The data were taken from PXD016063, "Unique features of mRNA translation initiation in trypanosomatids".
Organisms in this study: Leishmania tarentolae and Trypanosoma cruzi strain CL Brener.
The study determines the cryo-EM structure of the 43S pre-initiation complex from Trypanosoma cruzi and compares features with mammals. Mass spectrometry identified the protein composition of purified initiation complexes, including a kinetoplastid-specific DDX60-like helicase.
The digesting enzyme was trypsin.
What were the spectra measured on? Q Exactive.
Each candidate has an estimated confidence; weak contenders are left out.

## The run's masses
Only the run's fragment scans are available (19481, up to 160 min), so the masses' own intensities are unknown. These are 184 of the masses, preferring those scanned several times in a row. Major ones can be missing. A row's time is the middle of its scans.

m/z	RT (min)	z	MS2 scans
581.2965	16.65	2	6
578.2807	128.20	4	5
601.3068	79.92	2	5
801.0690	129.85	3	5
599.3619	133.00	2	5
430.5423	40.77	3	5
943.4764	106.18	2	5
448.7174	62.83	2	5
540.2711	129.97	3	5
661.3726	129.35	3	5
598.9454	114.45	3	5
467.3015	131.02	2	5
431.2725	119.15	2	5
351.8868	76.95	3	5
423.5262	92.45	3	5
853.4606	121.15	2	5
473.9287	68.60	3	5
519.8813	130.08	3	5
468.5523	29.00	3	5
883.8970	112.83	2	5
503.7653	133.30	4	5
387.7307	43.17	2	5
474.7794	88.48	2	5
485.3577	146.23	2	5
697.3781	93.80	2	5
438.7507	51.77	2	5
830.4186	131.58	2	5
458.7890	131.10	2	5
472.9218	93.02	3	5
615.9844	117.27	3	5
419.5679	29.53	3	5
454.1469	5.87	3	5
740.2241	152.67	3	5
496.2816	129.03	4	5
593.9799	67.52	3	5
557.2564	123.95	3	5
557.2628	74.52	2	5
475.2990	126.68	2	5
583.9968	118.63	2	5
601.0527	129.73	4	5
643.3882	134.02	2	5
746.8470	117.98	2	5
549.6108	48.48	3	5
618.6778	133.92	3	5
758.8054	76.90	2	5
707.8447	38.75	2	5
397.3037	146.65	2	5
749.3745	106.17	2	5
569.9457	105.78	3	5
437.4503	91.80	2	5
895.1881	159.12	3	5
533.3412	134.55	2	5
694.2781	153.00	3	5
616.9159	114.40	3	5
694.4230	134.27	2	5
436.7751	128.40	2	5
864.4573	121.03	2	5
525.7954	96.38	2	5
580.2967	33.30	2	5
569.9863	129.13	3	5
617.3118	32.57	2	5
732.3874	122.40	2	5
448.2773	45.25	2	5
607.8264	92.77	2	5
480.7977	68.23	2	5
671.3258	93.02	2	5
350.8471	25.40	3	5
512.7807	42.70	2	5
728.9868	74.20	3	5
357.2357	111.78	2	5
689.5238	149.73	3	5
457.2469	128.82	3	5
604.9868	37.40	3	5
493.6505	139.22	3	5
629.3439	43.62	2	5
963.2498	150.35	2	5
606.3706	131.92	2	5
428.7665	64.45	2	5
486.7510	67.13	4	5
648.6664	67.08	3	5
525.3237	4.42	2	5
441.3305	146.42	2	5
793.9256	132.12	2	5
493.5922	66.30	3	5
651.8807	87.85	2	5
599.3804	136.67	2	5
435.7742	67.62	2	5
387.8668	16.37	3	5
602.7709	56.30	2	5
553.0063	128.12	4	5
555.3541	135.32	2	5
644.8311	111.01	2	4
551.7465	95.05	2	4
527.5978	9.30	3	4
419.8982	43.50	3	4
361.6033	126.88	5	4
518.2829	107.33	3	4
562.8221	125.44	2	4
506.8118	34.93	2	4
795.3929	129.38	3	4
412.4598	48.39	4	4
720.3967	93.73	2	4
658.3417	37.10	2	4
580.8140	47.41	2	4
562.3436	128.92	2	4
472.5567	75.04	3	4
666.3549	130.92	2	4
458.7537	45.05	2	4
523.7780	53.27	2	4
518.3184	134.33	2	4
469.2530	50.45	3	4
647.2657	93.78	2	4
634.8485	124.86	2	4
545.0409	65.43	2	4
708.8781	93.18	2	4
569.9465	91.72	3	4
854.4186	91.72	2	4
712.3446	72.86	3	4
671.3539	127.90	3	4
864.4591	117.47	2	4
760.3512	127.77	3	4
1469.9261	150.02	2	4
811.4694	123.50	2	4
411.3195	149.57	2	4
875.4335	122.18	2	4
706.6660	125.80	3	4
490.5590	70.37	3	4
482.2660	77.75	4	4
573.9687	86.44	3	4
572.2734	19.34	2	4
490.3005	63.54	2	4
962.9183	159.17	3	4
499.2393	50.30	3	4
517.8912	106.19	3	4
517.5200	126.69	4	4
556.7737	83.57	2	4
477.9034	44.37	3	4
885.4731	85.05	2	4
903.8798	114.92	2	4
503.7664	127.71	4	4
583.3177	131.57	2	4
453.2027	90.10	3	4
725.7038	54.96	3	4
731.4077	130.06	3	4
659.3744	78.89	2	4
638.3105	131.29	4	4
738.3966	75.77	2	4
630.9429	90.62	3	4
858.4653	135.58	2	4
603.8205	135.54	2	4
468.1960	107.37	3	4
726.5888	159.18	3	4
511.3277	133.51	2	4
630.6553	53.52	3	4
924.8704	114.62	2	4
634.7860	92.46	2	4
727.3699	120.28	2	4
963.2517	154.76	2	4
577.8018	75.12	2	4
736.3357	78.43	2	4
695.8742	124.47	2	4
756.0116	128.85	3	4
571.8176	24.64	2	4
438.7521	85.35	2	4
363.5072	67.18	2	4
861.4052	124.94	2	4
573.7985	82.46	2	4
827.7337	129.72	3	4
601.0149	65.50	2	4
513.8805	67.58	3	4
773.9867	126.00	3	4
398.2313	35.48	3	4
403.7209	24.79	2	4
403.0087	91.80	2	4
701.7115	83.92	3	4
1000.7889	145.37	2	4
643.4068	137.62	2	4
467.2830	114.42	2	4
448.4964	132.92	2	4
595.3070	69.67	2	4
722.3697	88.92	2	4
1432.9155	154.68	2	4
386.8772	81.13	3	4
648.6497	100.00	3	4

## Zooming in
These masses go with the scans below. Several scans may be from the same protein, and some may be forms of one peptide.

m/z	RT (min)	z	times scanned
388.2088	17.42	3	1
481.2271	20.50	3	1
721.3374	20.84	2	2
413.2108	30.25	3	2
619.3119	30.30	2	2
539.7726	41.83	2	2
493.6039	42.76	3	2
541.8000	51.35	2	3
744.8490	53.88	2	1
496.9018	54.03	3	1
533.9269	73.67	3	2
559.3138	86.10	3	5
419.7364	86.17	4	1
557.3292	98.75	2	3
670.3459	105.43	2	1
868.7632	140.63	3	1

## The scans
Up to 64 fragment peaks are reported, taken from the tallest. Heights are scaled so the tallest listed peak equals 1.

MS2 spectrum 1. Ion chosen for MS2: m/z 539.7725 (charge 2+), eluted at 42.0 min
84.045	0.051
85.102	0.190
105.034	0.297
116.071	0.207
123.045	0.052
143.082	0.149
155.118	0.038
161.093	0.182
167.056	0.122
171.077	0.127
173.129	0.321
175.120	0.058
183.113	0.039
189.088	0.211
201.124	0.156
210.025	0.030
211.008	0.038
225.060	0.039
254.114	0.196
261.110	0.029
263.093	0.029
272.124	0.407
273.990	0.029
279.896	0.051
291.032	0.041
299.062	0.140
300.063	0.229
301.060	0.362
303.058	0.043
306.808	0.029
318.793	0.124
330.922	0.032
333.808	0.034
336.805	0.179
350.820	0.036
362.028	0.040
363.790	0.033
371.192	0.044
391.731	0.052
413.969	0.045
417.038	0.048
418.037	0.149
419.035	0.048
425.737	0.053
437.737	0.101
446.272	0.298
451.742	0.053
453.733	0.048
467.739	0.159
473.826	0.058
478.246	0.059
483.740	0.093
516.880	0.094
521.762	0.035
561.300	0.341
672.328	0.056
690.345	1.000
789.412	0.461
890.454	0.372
Peptide call: STTVEDGTLR
P(correct): 0.99
Not ruled out: none found
From: Eukaryotic translation initiation factor 3 subunit 7-like protein, putative (Tc00.1047053506943.160, Q4DCN0, Trypanosoma cruzi)
Assignments: 84.045: Imm-E-H2O, 161.093: a2, 171.077: b2-H2O, 173.129: internal TV-CO, 175.120: y1, 183.113: internal TV-H2O, 189.088: b2, 201.124: internal TV, 272.124: b3-H2O, 371.192: b4-H2O, 446.272: y4, 561.300: y5, 672.328: y6-H2O, 690.345: y6, 789.412: y7, 890.454: y8

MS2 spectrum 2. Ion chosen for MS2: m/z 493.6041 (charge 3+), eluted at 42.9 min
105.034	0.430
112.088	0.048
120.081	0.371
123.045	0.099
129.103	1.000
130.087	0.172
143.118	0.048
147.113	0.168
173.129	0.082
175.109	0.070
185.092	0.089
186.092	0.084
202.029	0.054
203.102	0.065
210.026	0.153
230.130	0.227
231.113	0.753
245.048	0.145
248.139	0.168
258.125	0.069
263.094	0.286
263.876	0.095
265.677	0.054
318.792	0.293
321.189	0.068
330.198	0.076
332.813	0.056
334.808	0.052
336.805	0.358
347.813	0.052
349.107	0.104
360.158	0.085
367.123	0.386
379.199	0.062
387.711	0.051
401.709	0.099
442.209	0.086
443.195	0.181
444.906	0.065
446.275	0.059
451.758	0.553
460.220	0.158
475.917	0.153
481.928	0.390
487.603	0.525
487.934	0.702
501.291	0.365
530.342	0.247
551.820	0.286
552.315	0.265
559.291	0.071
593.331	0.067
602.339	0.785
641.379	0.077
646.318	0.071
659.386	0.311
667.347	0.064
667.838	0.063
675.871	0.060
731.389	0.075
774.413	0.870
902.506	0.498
Peptide call: QFTTVKDENRLK
P(correct): 0.99
Not ruled out: none found
From: Eukaryotic translation initiation factor 3 subunit 7-like protein, putative (Tc00.1047053506943.160, Q4DCN0, Trypanosoma cruzi)
Assignments: 112.088: Imm-R-NH3, 120.081: Imm-F, 129.103: y1-H2O, 130.087: y1-NH3, 147.113: y1, 175.109: internal TT-CO, 185.092: internal TT-H2O, 203.102: internal TT, 248.139: a2, 258.125: b2-H2O, 265.677: y4++, 321.189: y5-H2O++, 330.198: y5++, 360.158: b3-NH3, 379.199: y6-NH3++, 387.711: y6++, 401.709: b7-H2O++, 451.758: y7++, 460.220: b4-H2O, 487.603: prec-H2O+++, 487.934: prec-NH3+++, 501.291: y8++, 530.342: y4, 551.820: y9++, 559.291: b5-H2O, 593.331: y10-H2O++, 602.339: y10++, 641.379: y5-H2O, 659.386: y5, 675.871: y11++, 774.413: y6, 902.506: y7

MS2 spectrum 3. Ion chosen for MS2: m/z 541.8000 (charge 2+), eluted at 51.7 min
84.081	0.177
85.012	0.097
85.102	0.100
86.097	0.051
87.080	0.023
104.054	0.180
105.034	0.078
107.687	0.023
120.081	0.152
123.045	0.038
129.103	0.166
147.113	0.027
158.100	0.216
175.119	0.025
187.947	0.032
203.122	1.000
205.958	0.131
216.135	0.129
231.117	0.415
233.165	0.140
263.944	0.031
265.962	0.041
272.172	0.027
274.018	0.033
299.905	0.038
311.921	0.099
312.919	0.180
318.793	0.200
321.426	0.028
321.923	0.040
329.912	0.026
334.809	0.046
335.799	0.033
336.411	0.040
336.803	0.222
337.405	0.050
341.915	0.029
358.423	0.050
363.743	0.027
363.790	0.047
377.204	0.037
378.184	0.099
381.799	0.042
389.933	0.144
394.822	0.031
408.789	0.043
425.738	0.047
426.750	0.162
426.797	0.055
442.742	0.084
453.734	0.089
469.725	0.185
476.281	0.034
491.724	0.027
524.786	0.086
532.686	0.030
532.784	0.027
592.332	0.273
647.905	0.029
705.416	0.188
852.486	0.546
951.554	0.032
Peptide call: MVFISKTEK
P(correct): 0.99
Not ruled out: none found
From: Eukaryotic translation initiation factor 3 subunit 7-like protein, putative (Tc00.1047053506943.160, Q4DCN0, Trypanosoma cruzi)
Assignments: 84.081: Imm-K-NH3, 86.097: Imm-L/I, 104.054: Imm-M, 120.081: Imm-F, 129.103: y1-H2O, 147.113: y1, 203.122: a2, 216.135: internal SK, 231.117: b2, 377.204: y3, 378.184: b3, 426.750: y7++, 476.281: y8++, 592.332: y5, 705.416: y6, 852.486: y7, 951.554: y8

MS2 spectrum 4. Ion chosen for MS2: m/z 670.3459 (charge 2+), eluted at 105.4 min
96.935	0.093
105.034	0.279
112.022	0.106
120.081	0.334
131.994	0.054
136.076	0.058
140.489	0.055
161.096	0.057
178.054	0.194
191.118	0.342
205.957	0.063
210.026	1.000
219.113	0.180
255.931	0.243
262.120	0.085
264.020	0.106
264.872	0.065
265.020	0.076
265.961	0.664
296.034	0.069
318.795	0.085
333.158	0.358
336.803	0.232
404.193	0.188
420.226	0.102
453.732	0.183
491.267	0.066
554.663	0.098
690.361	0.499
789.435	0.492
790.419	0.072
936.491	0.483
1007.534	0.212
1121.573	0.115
Peptide call: AFNAFVAQAC[+57.0215]LK
P(correct): 0.99
Not ruled out: none found
From: Eukaryotic translation initiation factor 3 subunit 7-like protein, putative (Tc00.1047053506943.160, Q4DCN0, Trypanosoma cruzi)
Assignments: 120.081: Imm-F, 191.118: a2, 219.113: b2, 262.120: internal FN, 333.158: b3, 404.193: b4, 420.226: y3, 491.267: y4, 690.361: y6, 789.435: y7, 936.491: y8, 1007.534: y9, 1121.573: y10

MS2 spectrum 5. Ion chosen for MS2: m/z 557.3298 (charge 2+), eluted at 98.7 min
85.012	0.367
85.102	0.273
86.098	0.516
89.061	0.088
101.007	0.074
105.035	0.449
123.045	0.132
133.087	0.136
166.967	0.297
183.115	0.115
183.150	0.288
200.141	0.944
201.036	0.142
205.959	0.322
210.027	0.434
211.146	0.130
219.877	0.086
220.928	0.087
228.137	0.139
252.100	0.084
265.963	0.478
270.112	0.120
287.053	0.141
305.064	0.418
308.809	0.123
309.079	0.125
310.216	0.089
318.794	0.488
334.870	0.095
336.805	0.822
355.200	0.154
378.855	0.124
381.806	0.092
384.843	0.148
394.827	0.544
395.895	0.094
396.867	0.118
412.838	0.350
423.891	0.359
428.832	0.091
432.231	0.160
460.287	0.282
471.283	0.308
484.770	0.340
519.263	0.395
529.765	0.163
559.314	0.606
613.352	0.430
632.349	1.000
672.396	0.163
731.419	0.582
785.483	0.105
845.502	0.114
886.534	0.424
Peptide call: NLTLLPDTVK
P(correct): 0.90
Not ruled out: none found
From: Eukaryotic translation initiation factor 3 subunit 7-like protein, putative (Tc00.1047053506943.160, Q4DCN0, Trypanosoma cruzi)
Assignments: 86.098: Imm-L/I, 200.141: a2, 228.137: b2, 559.314: y5, 672.396: y6, 785.483: y7, 886.534: y8

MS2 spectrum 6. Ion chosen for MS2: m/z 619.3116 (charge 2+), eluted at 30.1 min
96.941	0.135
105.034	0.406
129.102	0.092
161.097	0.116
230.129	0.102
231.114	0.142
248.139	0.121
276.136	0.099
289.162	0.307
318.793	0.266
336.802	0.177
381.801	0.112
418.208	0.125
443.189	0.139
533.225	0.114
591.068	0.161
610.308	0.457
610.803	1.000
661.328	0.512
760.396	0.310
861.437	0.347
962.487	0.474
Compared with scan 2, the neutral mass is about 241.18 Da lighter. Shifted by that mass: that scan's y4 to 289.162 (y2 here), y5 to 418.208 (y3 here), y6 to 533.225 (y4 here), y7 to 661.328 (y5 here).
Peptide call: QFTTVKDENR
P(correct): 0.99
Not ruled out: none found
From: Eukaryotic translation initiation factor 3 subunit 7-like protein, putative (Tc00.1047053506943.160, Q4DCN0, Trypanosoma cruzi)
Assignments: 248.139: a2, 276.136: b2, 289.162: y2, 418.208: y3, 533.225: y4, 610.308: prec-H2O++, 610.803: prec-NH3++, 661.328: y5, 760.396: y6, 861.437: y7, 962.487: y8

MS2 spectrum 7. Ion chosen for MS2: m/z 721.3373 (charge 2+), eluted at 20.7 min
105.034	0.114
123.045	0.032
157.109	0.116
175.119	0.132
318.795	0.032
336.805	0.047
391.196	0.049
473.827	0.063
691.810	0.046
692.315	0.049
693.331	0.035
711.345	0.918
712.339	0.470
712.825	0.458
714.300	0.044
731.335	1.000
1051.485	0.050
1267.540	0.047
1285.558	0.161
Peptide call: RPVENDPNESER
P(correct): 0.90
Not ruled out: none found
From: Eukaryotic translation initiation factor 3 subunit 7-like protein, putative (Tc00.1047053506943.160, Q4DCN0, Trypanosoma cruzi)
Assignments: 157.109: y1-H2O, 175.119: y1, 391.196: y3, 693.331: b6-H2O, 711.345: b6, 712.339: prec-H2O++, 712.825: prec-NH3++, 714.300: y6-NH3, 731.335: y6, 1051.485: b9, 1267.540: b11, 1285.558: y11

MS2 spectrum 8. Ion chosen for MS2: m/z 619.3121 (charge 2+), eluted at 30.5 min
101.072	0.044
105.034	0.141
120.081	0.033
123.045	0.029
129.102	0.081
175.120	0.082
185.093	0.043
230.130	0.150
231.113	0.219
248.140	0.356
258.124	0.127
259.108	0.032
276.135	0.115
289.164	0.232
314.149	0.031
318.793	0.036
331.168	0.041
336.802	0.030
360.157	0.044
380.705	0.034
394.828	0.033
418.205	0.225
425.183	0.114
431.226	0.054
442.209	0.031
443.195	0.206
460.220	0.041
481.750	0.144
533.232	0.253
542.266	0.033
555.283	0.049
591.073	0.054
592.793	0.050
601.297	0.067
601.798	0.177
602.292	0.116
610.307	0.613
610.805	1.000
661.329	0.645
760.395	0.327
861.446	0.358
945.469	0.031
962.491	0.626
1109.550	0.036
Same precursor as scan 6 and at about the same time. The peaks in common include that scan's b2, y2, y3, y4, y5, y6, y7 and y8.
Peptide call: QFTTVKDENR
P(correct): 0.99
Not ruled out: none found
From: Eukaryotic translation initiation factor 3 subunit 7-like protein, putative (Tc00.1047053506943.160, Q4DCN0, Trypanosoma cruzi)
Assignments: 101.072: a1, 120.081: Imm-F, 175.120: y1, 248.140: a2, 258.124: b2-H2O, 259.108: b2-NH3, 276.135: b2, 289.164: y2, 331.168: y5++, 360.157: b3-NH3, 380.705: y6++, 418.205: y3, 431.226: y7++, 460.220: b4-H2O, 481.750: y8++, 533.232: y4, 555.283: y9++, 610.307: prec-H2O++, 610.805: prec-NH3++, 661.329: y5, 760.395: y6, 861.446: y7, 945.469: y8-NH3, 962.491: y8, 1109.550: y9

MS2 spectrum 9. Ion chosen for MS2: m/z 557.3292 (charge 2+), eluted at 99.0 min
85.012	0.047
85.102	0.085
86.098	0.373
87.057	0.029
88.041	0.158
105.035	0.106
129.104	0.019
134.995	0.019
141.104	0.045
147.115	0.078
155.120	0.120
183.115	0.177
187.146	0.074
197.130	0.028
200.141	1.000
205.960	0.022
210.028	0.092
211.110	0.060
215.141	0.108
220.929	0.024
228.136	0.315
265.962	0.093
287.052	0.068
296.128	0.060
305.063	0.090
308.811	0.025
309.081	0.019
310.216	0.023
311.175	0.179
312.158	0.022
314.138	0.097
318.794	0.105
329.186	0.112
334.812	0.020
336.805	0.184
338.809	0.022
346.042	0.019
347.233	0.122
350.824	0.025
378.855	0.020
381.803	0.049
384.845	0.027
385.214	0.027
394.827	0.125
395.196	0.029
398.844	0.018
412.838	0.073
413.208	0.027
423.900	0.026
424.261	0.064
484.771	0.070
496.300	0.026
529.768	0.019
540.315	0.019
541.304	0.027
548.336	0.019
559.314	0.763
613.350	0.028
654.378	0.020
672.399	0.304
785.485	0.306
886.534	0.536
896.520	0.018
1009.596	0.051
The same precursor as scan 5 and at about the same time. Shared peaks include scan 5's b2, y5, y6, y7 and y8.
Peptide call: NLTLLPDTVK
P(correct): 0.99
Not ruled out: none found
From: Eukaryotic translation initiation factor 3 subunit 7-like protein, putative (Tc00.1047053506943.160, Q4DCN0, Trypanosoma cruzi)
Assignments: 86.098: Imm-L/I, 87.057: a1, 88.041: Imm-D, 129.104: y1-H2O, 147.115: y1, 187.146: internal LT-CO, 197.130: internal LT-H2O, 200.141: a2, 211.110: b2-NH3, 215.141: internal LT, 228.136: b2, 296.128: internal PDT-H2O, 311.175: b3-H2O, 312.158: b3-NH3, 314.138: internal PDT, 329.186: b3, 347.233: y3, 413.208: internal PDTV, 424.261: b4-H2O, 541.304: y5-H2O, 559.314: y5, 672.399: y6, 785.485: y7, 886.534: y8

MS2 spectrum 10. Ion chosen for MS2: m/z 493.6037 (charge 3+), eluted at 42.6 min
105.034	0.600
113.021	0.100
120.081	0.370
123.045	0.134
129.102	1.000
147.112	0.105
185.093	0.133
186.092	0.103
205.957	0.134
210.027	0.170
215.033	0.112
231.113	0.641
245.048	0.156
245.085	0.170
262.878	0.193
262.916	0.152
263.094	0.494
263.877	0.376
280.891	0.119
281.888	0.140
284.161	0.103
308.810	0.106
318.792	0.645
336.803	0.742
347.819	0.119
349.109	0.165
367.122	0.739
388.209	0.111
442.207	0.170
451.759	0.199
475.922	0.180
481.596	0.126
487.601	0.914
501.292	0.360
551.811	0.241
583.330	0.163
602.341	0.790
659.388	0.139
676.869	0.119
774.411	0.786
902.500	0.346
Same precursor as scan 2 and at about the same time. Recurring here: that scan's y1, y5, y6, y7, y7++, y8++, y9++ and y10++.
Peptide call: QFTTVKDENRLK
P(correct): 0.99
Not ruled out: none found
From: Eukaryotic translation initiation factor 3 subunit 7-like protein, putative (Tc00.1047053506943.160, Q4DCN0, Trypanosoma cruzi)
Assignments: 120.081: Imm-F, 129.102: y1-H2O, 147.112: y1, 451.759: y7++, 487.601: prec-H2O+++, 501.292: y8++, 551.811: y9++, 602.341: y10++, 659.388: y5, 774.411: y6, 902.500: y7

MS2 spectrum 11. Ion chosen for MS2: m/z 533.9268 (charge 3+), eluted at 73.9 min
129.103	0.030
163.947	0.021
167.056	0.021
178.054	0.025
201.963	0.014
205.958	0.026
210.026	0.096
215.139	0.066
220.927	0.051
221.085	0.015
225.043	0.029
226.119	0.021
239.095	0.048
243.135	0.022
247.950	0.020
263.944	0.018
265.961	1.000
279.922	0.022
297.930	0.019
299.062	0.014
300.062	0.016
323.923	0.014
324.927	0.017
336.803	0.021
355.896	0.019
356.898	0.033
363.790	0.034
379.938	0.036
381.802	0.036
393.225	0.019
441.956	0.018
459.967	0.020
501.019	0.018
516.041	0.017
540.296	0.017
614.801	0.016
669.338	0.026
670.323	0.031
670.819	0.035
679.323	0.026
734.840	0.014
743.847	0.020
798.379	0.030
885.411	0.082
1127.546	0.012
Peptide call: LEETNKSEEFFAR
P(correct): 0.99
Not ruled out: none found
From: Eukaryotic translation initiation factor 3 subunit 7-like protein, putative (Tc00.1047053506943.160, Q4DCN0, Trypanosoma cruzi)
Assignments: 215.139: a2, 243.135: b2, 393.225: y3, 540.296: y4, 614.801: y10++, 669.338: y5, 670.323: y11-H2O++, 670.819: y11-NH3++, 679.323: y11++, 734.840: y12-H2O++, 743.847: y12++, 798.379: y6, 885.411: y7, 1127.546: y9

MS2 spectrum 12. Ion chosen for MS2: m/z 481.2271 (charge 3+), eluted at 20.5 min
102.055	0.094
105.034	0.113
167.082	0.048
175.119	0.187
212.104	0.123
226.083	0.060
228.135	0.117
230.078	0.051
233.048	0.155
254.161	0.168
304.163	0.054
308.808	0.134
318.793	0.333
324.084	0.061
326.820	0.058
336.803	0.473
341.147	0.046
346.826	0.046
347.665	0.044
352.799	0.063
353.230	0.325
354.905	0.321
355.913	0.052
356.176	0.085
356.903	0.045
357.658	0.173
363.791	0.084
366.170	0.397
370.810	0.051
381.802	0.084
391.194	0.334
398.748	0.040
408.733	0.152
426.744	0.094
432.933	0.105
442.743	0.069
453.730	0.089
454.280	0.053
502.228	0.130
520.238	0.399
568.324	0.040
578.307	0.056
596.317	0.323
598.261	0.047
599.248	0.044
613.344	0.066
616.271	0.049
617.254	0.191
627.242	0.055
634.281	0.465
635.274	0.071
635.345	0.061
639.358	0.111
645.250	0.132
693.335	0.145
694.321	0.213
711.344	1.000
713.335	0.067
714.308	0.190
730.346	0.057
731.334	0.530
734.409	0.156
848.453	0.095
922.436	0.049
Same neutral mass as scan 7, in a different charge state and at about the same time. Shared peaks include scan 7's b6, y1, y3 and y6.
Peptide call: RPVENDPNESER
P(correct): 0.99
Not ruled out: none found
From: Eukaryotic translation initiation factor 3 subunit 7-like protein, putative (Tc00.1047053506943.160, Q4DCN0, Trypanosoma cruzi)
Assignments: 102.055: Imm-E, 175.119: y1, 212.104: internal PN, 230.078: internal ND, 254.161: b2, 304.163: y2, 341.147: internal PNE, 347.665: b6-NH3++, 353.230: b3, 356.176: b6++, 357.658: y6-NH3++, 366.170: y6++, 391.194: y3, 502.228: y4-H2O, 520.238: y4, 568.324: a5, 578.307: b5-H2O, 596.317: b5, 616.271: y5-H2O, 617.254: y5-NH3, 634.281: y5, 693.335: b6-H2O, 694.321: b6-NH3, 711.344: b6, 714.308: y6-NH3, 731.334: y6, 922.436: b8

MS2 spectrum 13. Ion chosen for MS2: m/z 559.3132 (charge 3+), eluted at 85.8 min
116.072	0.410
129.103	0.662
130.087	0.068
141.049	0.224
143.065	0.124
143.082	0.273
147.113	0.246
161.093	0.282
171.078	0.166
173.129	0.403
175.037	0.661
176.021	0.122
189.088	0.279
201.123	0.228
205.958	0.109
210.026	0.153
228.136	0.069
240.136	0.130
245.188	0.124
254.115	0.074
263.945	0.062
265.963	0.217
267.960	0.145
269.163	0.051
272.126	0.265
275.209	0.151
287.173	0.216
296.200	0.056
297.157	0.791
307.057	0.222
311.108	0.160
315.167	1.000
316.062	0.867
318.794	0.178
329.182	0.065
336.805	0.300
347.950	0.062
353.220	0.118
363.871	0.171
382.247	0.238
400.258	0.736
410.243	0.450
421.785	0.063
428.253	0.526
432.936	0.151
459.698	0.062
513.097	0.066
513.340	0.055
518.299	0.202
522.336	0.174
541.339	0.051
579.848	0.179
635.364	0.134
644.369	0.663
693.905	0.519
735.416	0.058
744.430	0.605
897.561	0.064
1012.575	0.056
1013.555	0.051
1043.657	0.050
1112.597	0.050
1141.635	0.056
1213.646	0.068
Peptide call: STTVEDGTLRDILKK
P(correct): 0.99
Not ruled out: none found
From: Eukaryotic translation initiation factor 3 subunit 7-like protein, putative (Tc00.1047053506943.160, Q4DCN0, Trypanosoma cruzi)
Assignments: 129.103: y1-H2O, 130.087: y1-NH3, 147.113: y1, 161.093: a2, 171.078: b2-H2O, 189.088: b2, 272.126: b3-H2O, 275.209: y2, 522.336: y9++, 579.848: y10++, 635.364: y11-H2O++, 644.369: y11++, 693.905: y12++, 744.430: y13++, 1043.657: y9

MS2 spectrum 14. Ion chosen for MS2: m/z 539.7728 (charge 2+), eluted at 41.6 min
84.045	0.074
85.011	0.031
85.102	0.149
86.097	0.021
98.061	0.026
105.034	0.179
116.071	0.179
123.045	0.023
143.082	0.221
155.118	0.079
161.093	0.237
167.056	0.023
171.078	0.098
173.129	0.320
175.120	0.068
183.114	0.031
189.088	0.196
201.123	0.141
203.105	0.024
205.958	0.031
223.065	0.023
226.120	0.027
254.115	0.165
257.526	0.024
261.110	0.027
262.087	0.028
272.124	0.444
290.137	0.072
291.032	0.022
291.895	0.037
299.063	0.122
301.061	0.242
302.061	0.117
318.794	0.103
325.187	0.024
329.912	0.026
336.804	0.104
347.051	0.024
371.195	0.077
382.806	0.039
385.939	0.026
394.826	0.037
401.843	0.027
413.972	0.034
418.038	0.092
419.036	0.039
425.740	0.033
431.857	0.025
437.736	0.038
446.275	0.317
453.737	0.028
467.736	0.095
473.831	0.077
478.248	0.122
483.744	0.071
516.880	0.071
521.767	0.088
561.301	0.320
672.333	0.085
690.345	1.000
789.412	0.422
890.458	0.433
The same precursor as scan 1 and at about the same time. The peaks in common include that scan's b2, y1, y4, y5, y6, y7 and y8.
Peptide call: STTVEDGTLR
P(correct): 0.99
Not ruled out: none found
From: Eukaryotic translation initiation factor 3 subunit 7-like protein, putative (Tc00.1047053506943.160, Q4DCN0, Trypanosoma cruzi)
Assignments: 84.045: Imm-E-H2O, 86.097: Imm-L/I, 161.093: a2, 171.078: b2-H2O, 173.129: internal TV-CO, 175.120: y1, 183.114: internal TV-H2O, 189.088: b2, 201.123: internal TV, 203.105: internal TT, 272.124: b3-H2O, 290.137: b3, 371.195: b4-H2O, 446.275: y4, 561.301: y5, 672.333: y6-H2O, 690.345: y6, 789.412: y7, 890.458: y8

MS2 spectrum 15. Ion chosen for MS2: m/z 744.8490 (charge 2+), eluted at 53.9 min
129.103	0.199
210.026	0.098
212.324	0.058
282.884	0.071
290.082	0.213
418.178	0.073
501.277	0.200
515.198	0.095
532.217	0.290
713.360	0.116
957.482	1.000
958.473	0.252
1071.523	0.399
Peptide call: C[+57.0215]EKNPFPDTQPR
P(correct): 0.90
Not ruled out: none found
From: Eukaryotic translation initiation factor 3 subunit 7-like protein, putative (Tc00.1047053506943.160, Q4DCN0, Trypanosoma cruzi)
Assignments: 290.082: b2, 418.178: b3, 501.277: y4, 515.198: b4-NH3, 532.217: b4, 713.360: y6, 957.482: y8, 1071.523: y9

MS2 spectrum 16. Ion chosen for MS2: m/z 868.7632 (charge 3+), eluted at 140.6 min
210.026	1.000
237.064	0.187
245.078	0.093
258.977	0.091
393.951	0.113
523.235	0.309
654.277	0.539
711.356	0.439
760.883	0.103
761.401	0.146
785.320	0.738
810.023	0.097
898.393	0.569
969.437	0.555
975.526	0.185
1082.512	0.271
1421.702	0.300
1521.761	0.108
Peptide call: EAAGTHPIVVTTDEVLALMMTC[+57.0215]SR isolated at M+2
P(correct): 0.90
Not ruled out: none found
From: Eukaryotic translation initiation factor 3 subunit 7-like protein, putative (Tc00.1047053506943.160, Q4DCN0, Trypanosoma cruzi)
Assignments: 245.078: internal DE, 523.235: y4, 654.277: y5, 711.356: b14++, 760.883: b15++, 785.320: y6, 898.393: y7, 969.437: y8, 975.526: b10, 1082.512: y9, 1421.702: b14

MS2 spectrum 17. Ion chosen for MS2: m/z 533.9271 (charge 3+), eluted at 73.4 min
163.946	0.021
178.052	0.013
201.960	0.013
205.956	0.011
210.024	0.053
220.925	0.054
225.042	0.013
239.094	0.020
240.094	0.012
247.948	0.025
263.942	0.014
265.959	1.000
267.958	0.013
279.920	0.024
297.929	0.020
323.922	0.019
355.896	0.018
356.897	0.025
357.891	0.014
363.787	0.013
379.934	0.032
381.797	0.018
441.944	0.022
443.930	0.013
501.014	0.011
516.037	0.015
Peptide call: LEETNKSEEFFAR
P(correct): 0.60
Not ruled out: none found
From: Eukaryotic translation initiation factor 3 subunit 7-like protein, putative (Tc00.1047053506943.160, Q4DCN0, Trypanosoma cruzi), if the peptide is right
Assignments: none

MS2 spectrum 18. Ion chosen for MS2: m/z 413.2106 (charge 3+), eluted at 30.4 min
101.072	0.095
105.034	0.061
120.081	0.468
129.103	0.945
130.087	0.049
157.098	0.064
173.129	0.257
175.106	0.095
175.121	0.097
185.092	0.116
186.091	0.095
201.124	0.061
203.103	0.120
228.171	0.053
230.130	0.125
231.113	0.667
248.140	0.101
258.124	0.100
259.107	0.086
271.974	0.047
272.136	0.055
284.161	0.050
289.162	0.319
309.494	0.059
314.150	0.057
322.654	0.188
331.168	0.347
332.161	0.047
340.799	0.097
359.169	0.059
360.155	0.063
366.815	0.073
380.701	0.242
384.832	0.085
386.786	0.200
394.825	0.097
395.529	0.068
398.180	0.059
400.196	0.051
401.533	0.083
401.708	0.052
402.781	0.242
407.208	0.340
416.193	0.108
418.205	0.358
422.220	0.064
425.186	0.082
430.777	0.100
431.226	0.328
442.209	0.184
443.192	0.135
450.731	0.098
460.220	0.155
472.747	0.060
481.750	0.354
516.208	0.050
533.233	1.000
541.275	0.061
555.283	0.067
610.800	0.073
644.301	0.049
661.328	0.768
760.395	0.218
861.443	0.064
Same neutral mass as scan 8, in a different charge state and at about the same time. The peaks in common include scan 8's y5, y5++, y6, y6++, y7, y7++, y8++ and y9++.
Peptide call: QFTTVKDENR
P(correct): 0.99
Not ruled out: none found
From: Eukaryotic translation initiation factor 3 subunit 7-like protein, putative (Tc00.1047053506943.160, Q4DCN0, Trypanosoma cruzi)
Assignments: 101.072: a1, 120.081: Imm-F, 173.129: internal TV-CO, 175.106: internal TT-CO, 175.121: y1, 185.092: internal TT-H2O, 201.124: internal TV, 203.103: internal TT, 228.171: internal VK, 248.140: a2, 258.124: b2-H2O, 259.107: b2-NH3, 272.136: y2-NH3, 289.162: y2, 322.654: y5-NH3++, 331.168: y5++, 359.169: b3-H2O, 360.155: b3-NH3, 380.701: y6++, 400.196: y3-H2O, 401.708: b7-H2O++, 407.208: prec-H2O+++, 418.205: y3, 422.220: y7-H2O++, 431.226: y7++, 460.220: b4-H2O, 472.747: y8-H2O++, 481.750: y8++, 516.208: y4-NH3, 533.233: y4, 555.283: y9++, 644.301: y5-NH3, 661.328: y5, 760.395: y6, 861.443: y7

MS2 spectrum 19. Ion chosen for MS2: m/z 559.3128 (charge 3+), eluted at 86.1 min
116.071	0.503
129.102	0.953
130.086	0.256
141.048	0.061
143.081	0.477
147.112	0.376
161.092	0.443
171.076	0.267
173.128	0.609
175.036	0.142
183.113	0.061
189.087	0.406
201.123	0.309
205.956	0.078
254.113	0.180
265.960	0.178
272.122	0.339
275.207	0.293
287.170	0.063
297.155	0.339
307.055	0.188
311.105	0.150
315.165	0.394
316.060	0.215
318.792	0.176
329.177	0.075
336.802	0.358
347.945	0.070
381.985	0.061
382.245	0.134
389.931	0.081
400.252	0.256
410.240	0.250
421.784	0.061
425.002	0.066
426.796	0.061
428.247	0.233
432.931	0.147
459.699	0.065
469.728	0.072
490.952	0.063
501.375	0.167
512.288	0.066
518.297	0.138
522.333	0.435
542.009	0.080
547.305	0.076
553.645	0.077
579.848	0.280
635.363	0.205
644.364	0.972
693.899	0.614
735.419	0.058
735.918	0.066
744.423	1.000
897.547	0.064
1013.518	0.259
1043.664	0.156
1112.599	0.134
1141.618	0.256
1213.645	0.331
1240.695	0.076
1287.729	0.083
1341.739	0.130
The same precursor as scan 13 and at about the same time. Recurring here: that scan's y1, y2, y9, y9++, y10++, y11++, y12++ and y13++.
Peptide call: STTVEDGTLRDILKK
P(correct): 0.99
Not ruled out: none found
From: Eukaryotic translation initiation factor 3 subunit 7-like protein, putative (Tc00.1047053506943.160, Q4DCN0, Trypanosoma cruzi)
Assignments: 129.102: y1-H2O, 130.086: y1-NH3, 147.112: y1, 161.092: a2, 171.076: b2-H2O, 173.128: internal TV-CO, 183.113: internal TV-H2O, 189.087: b2, 201.123: internal TV, 272.122: b3-H2O, 275.207: y2, 501.375: y4, 522.333: y9++, 579.848: y10++, 635.363: y11-H2O++, 644.364: y11++, 693.899: y12++, 735.419: y13-H2O++, 735.918: y13-H2O++ isotope, 744.423: y13++, 1043.664: y9, 1287.729: y11

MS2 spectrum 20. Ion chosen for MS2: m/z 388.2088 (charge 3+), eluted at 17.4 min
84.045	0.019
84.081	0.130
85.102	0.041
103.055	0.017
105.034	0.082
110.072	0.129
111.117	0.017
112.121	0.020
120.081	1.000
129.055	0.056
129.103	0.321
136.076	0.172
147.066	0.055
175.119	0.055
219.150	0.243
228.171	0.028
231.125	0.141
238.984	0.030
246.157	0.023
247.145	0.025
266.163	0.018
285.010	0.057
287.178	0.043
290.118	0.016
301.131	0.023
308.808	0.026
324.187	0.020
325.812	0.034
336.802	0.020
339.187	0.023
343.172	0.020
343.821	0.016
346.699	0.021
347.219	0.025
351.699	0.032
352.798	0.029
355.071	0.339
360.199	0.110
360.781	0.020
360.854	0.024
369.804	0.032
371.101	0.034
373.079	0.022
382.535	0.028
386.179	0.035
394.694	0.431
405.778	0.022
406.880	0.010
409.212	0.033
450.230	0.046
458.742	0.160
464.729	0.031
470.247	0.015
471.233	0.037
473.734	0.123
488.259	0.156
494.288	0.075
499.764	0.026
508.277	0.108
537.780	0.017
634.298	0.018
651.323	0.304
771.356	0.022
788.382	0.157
Peptide call: FVKHYQNAR
P(correct): 0.99
Not ruled out: none found
From: Eukaryotic translation initiation factor 3 subunit 7-like protein, putative (Tc00.1047053506943.160, Q4DCN0, Trypanosoma cruzi)
Assignments: 84.045: Imm-Q-NH3, 84.081: Imm-K-NH3, 110.072: Imm-H, 120.081: Imm-F, 136.076: Imm-Y, 175.119: y1, 219.150: a2, 228.171: internal VK, 246.157: y2, 247.145: b2, 266.163: internal KH, 301.131: internal HY, 339.187: y8+++, 343.172: y3-NH3, 360.199: y3, 382.535: prec-NH3+++, 386.179: y6-NH3++, 394.694: y6++, 450.230: b7-H2O++, 458.742: y7++, 470.247: y4-H2O, 471.233: y4-NH3, 488.259: y4, 494.288: b4-H2O, 499.764: y8-NH3++, 508.277: y8++, 634.298: y5-NH3, 651.323: y5, 771.356: y6-NH3, 788.382: y6

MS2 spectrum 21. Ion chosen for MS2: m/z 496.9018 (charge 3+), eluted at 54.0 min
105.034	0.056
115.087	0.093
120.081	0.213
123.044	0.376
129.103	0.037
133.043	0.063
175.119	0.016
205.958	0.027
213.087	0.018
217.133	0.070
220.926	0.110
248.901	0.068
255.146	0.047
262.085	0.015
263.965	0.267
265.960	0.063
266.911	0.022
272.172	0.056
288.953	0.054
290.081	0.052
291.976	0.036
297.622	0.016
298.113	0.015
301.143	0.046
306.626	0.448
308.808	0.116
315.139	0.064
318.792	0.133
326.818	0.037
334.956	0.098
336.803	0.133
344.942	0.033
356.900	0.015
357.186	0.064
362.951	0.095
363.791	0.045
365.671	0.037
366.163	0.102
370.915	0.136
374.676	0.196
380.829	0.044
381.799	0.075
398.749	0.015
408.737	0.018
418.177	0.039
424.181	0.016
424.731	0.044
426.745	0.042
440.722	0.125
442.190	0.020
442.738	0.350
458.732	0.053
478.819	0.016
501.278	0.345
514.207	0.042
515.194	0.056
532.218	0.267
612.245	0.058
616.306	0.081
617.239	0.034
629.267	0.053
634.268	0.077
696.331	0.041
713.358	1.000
Same neutral mass as scan 15, in a different charge state and at about the same time. The peaks in common include that scan's b2, b3, b4, y4 and y6.
Peptide call: C[+57.0215]EKNPFPDTQPR
P(correct): 0.99
Not ruled out: none found
From: Eukaryotic translation initiation factor 3 subunit 7-like protein, putative (Tc00.1047053506943.160, Q4DCN0, Trypanosoma cruzi)
Assignments: 120.081: Imm-F, 133.043: a1, 175.119: y1, 213.087: internal PD, 255.146: y2-NH3, 262.085: a2, 272.172: y2, 290.081: b2, 306.626: b5-NH3++, 315.139: b5++, 357.186: y6++, 418.177: b3, 442.190: internal PDTQ, 501.278: y4, 514.207: b4-H2O, 515.194: b4-NH3, 532.218: b4, 612.245: b5-NH3, 616.306: y5, 629.267: b5, 696.331: y6-NH3, 713.358: y6

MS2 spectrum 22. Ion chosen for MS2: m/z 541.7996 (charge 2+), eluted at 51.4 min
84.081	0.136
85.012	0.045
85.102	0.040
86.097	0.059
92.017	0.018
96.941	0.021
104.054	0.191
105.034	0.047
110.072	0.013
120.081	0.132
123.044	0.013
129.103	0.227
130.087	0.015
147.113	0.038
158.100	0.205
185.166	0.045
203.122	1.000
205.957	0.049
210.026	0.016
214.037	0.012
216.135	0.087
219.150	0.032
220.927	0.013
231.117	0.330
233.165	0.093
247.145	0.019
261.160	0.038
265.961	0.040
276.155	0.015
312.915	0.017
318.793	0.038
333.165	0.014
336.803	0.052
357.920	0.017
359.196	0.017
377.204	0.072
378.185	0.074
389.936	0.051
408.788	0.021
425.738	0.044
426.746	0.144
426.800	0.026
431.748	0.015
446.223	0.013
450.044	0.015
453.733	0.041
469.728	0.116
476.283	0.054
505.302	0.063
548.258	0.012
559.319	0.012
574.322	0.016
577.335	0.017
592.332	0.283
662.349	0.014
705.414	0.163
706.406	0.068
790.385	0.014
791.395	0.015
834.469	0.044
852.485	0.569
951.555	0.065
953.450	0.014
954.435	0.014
The same precursor as scan 3 and at about the same time. The peaks in common include that scan's y1, y3, y5, y6, y7, y7++, y8 and y8++.
Peptide call: MVFISKTEK
P(correct): 0.99
Not ruled out: none found
From: Eukaryotic translation initiation factor 3 subunit 7-like protein, putative (Tc00.1047053506943.160, Q4DCN0, Trypanosoma cruzi)
Assignments: 84.081: Imm-K-NH3, 86.097: Imm-L/I, 104.054: Imm-M, 120.081: Imm-F, 129.103: y1-H2O, 130.087: y1-NH3, 147.113: y1, 203.122: a2, 216.135: internal SK, 219.150: internal VF-CO, 231.117: b2, 233.165: internal FI-CO, 247.145: internal VF, 261.160: internal FI, 276.155: y2, 359.196: y3-H2O, 377.204: y3, 378.185: b3, 426.746: y7++, 446.223: internal SKTE, 476.283: y8++, 505.302: y4, 574.322: y5-H2O, 592.332: y5, 705.414: y6, 834.469: y7-H2O, 852.485: y7, 951.555: y8

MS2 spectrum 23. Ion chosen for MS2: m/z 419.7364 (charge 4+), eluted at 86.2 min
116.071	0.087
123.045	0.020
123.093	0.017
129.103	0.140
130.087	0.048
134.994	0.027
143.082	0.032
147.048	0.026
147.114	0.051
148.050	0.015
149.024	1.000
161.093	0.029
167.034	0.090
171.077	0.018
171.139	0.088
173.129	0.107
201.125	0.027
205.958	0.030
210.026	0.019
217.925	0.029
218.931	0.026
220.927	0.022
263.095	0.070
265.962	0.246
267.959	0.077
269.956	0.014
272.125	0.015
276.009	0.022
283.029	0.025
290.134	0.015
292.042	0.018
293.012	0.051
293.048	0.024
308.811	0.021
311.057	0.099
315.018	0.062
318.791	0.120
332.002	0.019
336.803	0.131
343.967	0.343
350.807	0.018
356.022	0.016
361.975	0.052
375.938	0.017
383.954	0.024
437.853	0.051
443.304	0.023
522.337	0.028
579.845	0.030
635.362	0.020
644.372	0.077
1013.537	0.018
The same neutral mass as scan 19, in a different charge state and at about the same time. The peaks in common include that scan's y1, y9++, y10++ and y11++.
Peptide call: STTVEDGTLRDILKK
P(correct): 0.90
Not ruled out: none found
From: Eukaryotic translation initiation factor 3 subunit 7-like protein, putative (Tc00.1047053506943.160, Q4DCN0, Trypanosoma cruzi)
Assignments: 129.103: y1-H2O, 130.087: y1-NH3, 147.114: y1, 161.093: a2, 171.077: b2-H2O, 272.125: b3-H2O, 290.134: b3, 443.304: y7++, 522.337: y9++, 579.845: y10++, 635.362: y11-H2O++, 644.372: y11++

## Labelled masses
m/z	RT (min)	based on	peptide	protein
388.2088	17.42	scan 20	FVKHYQNAR	Eukaryotic translation initiation factor 3 subunit 7-like protein, putative (Q4DCN0)
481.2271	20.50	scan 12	RPVENDPNESER	Eukaryotic translation initiation factor 3 subunit 7-like protein, putative (Q4DCN0)
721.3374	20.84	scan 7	RPVENDPNESER	Eukaryotic translation initiation factor 3 subunit 7-like protein, putative (Q4DCN0)
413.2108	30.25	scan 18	QFTTVKDENR	Eukaryotic translation initiation factor 3 subunit 7-like protein, putative (Q4DCN0)
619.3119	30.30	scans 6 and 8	QFTTVKDENR	Eukaryotic translation initiation factor 3 subunit 7-like protein, putative (Q4DCN0)
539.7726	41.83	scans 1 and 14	STTVEDGTLR	Eukaryotic translation initiation factor 3 subunit 7-like protein, putative (Q4DCN0)
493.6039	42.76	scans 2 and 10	QFTTVKDENRLK	Eukaryotic translation initiation factor 3 subunit 7-like protein, putative (Q4DCN0)
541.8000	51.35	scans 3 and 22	MVFISKTEK	Eukaryotic translation initiation factor 3 subunit 7-like protein, putative (Q4DCN0)
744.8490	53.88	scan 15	C[+57.0215]EKNPFPDTQPR	Eukaryotic translation initiation factor 3 subunit 7-like protein, putative (Q4DCN0)
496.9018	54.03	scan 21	C[+57.0215]EKNPFPDTQPR	Eukaryotic translation initiation factor 3 subunit 7-like protein, putative (Q4DCN0)
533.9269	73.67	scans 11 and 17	LEETNKSEEFFAR	Eukaryotic translation initiation factor 3 subunit 7-like protein, putative (Q4DCN0)
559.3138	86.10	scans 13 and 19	STTVEDGTLRDILKK	Eukaryotic translation initiation factor 3 subunit 7-like protein, putative (Q4DCN0)
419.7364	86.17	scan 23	STTVEDGTLRDILKK	Eukaryotic translation initiation factor 3 subunit 7-like protein, putative (Q4DCN0)
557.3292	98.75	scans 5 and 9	NLTLLPDTVK	Eukaryotic translation initiation factor 3 subunit 7-like protein, putative (Q4DCN0)
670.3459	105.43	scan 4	AFNAFVAQAC[+57.0215]LK	Eukaryotic translation initiation factor 3 subunit 7-like protein, putative (Q4DCN0)
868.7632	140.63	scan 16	EAAGTHPIVVTTDEVLALMMTC[+57.0215]SR isolated at M+2	Eukaryotic translation initiation factor 3 subunit 7-like protein, putative (Q4DCN0)

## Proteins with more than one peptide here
- Scans 1, 2, 3, 4, 5, 6, 7, 8, 9, 10, 11, 12, 13, 14, 15, 16, 18, 19, 20, 21, 22 and 23: 12 peptides of Eukaryotic translation initiation factor 3 subunit 7-like protein, putative (Tc00.1047053506943.160, Q4DCN0, Trypanosoma cruzi). These scans cover residues 57-68, 86-94, 104-113, 168-219, 234-242, 259-270, 281-292 and 299-310 of its 502 residues. Scan 17 may belong here too.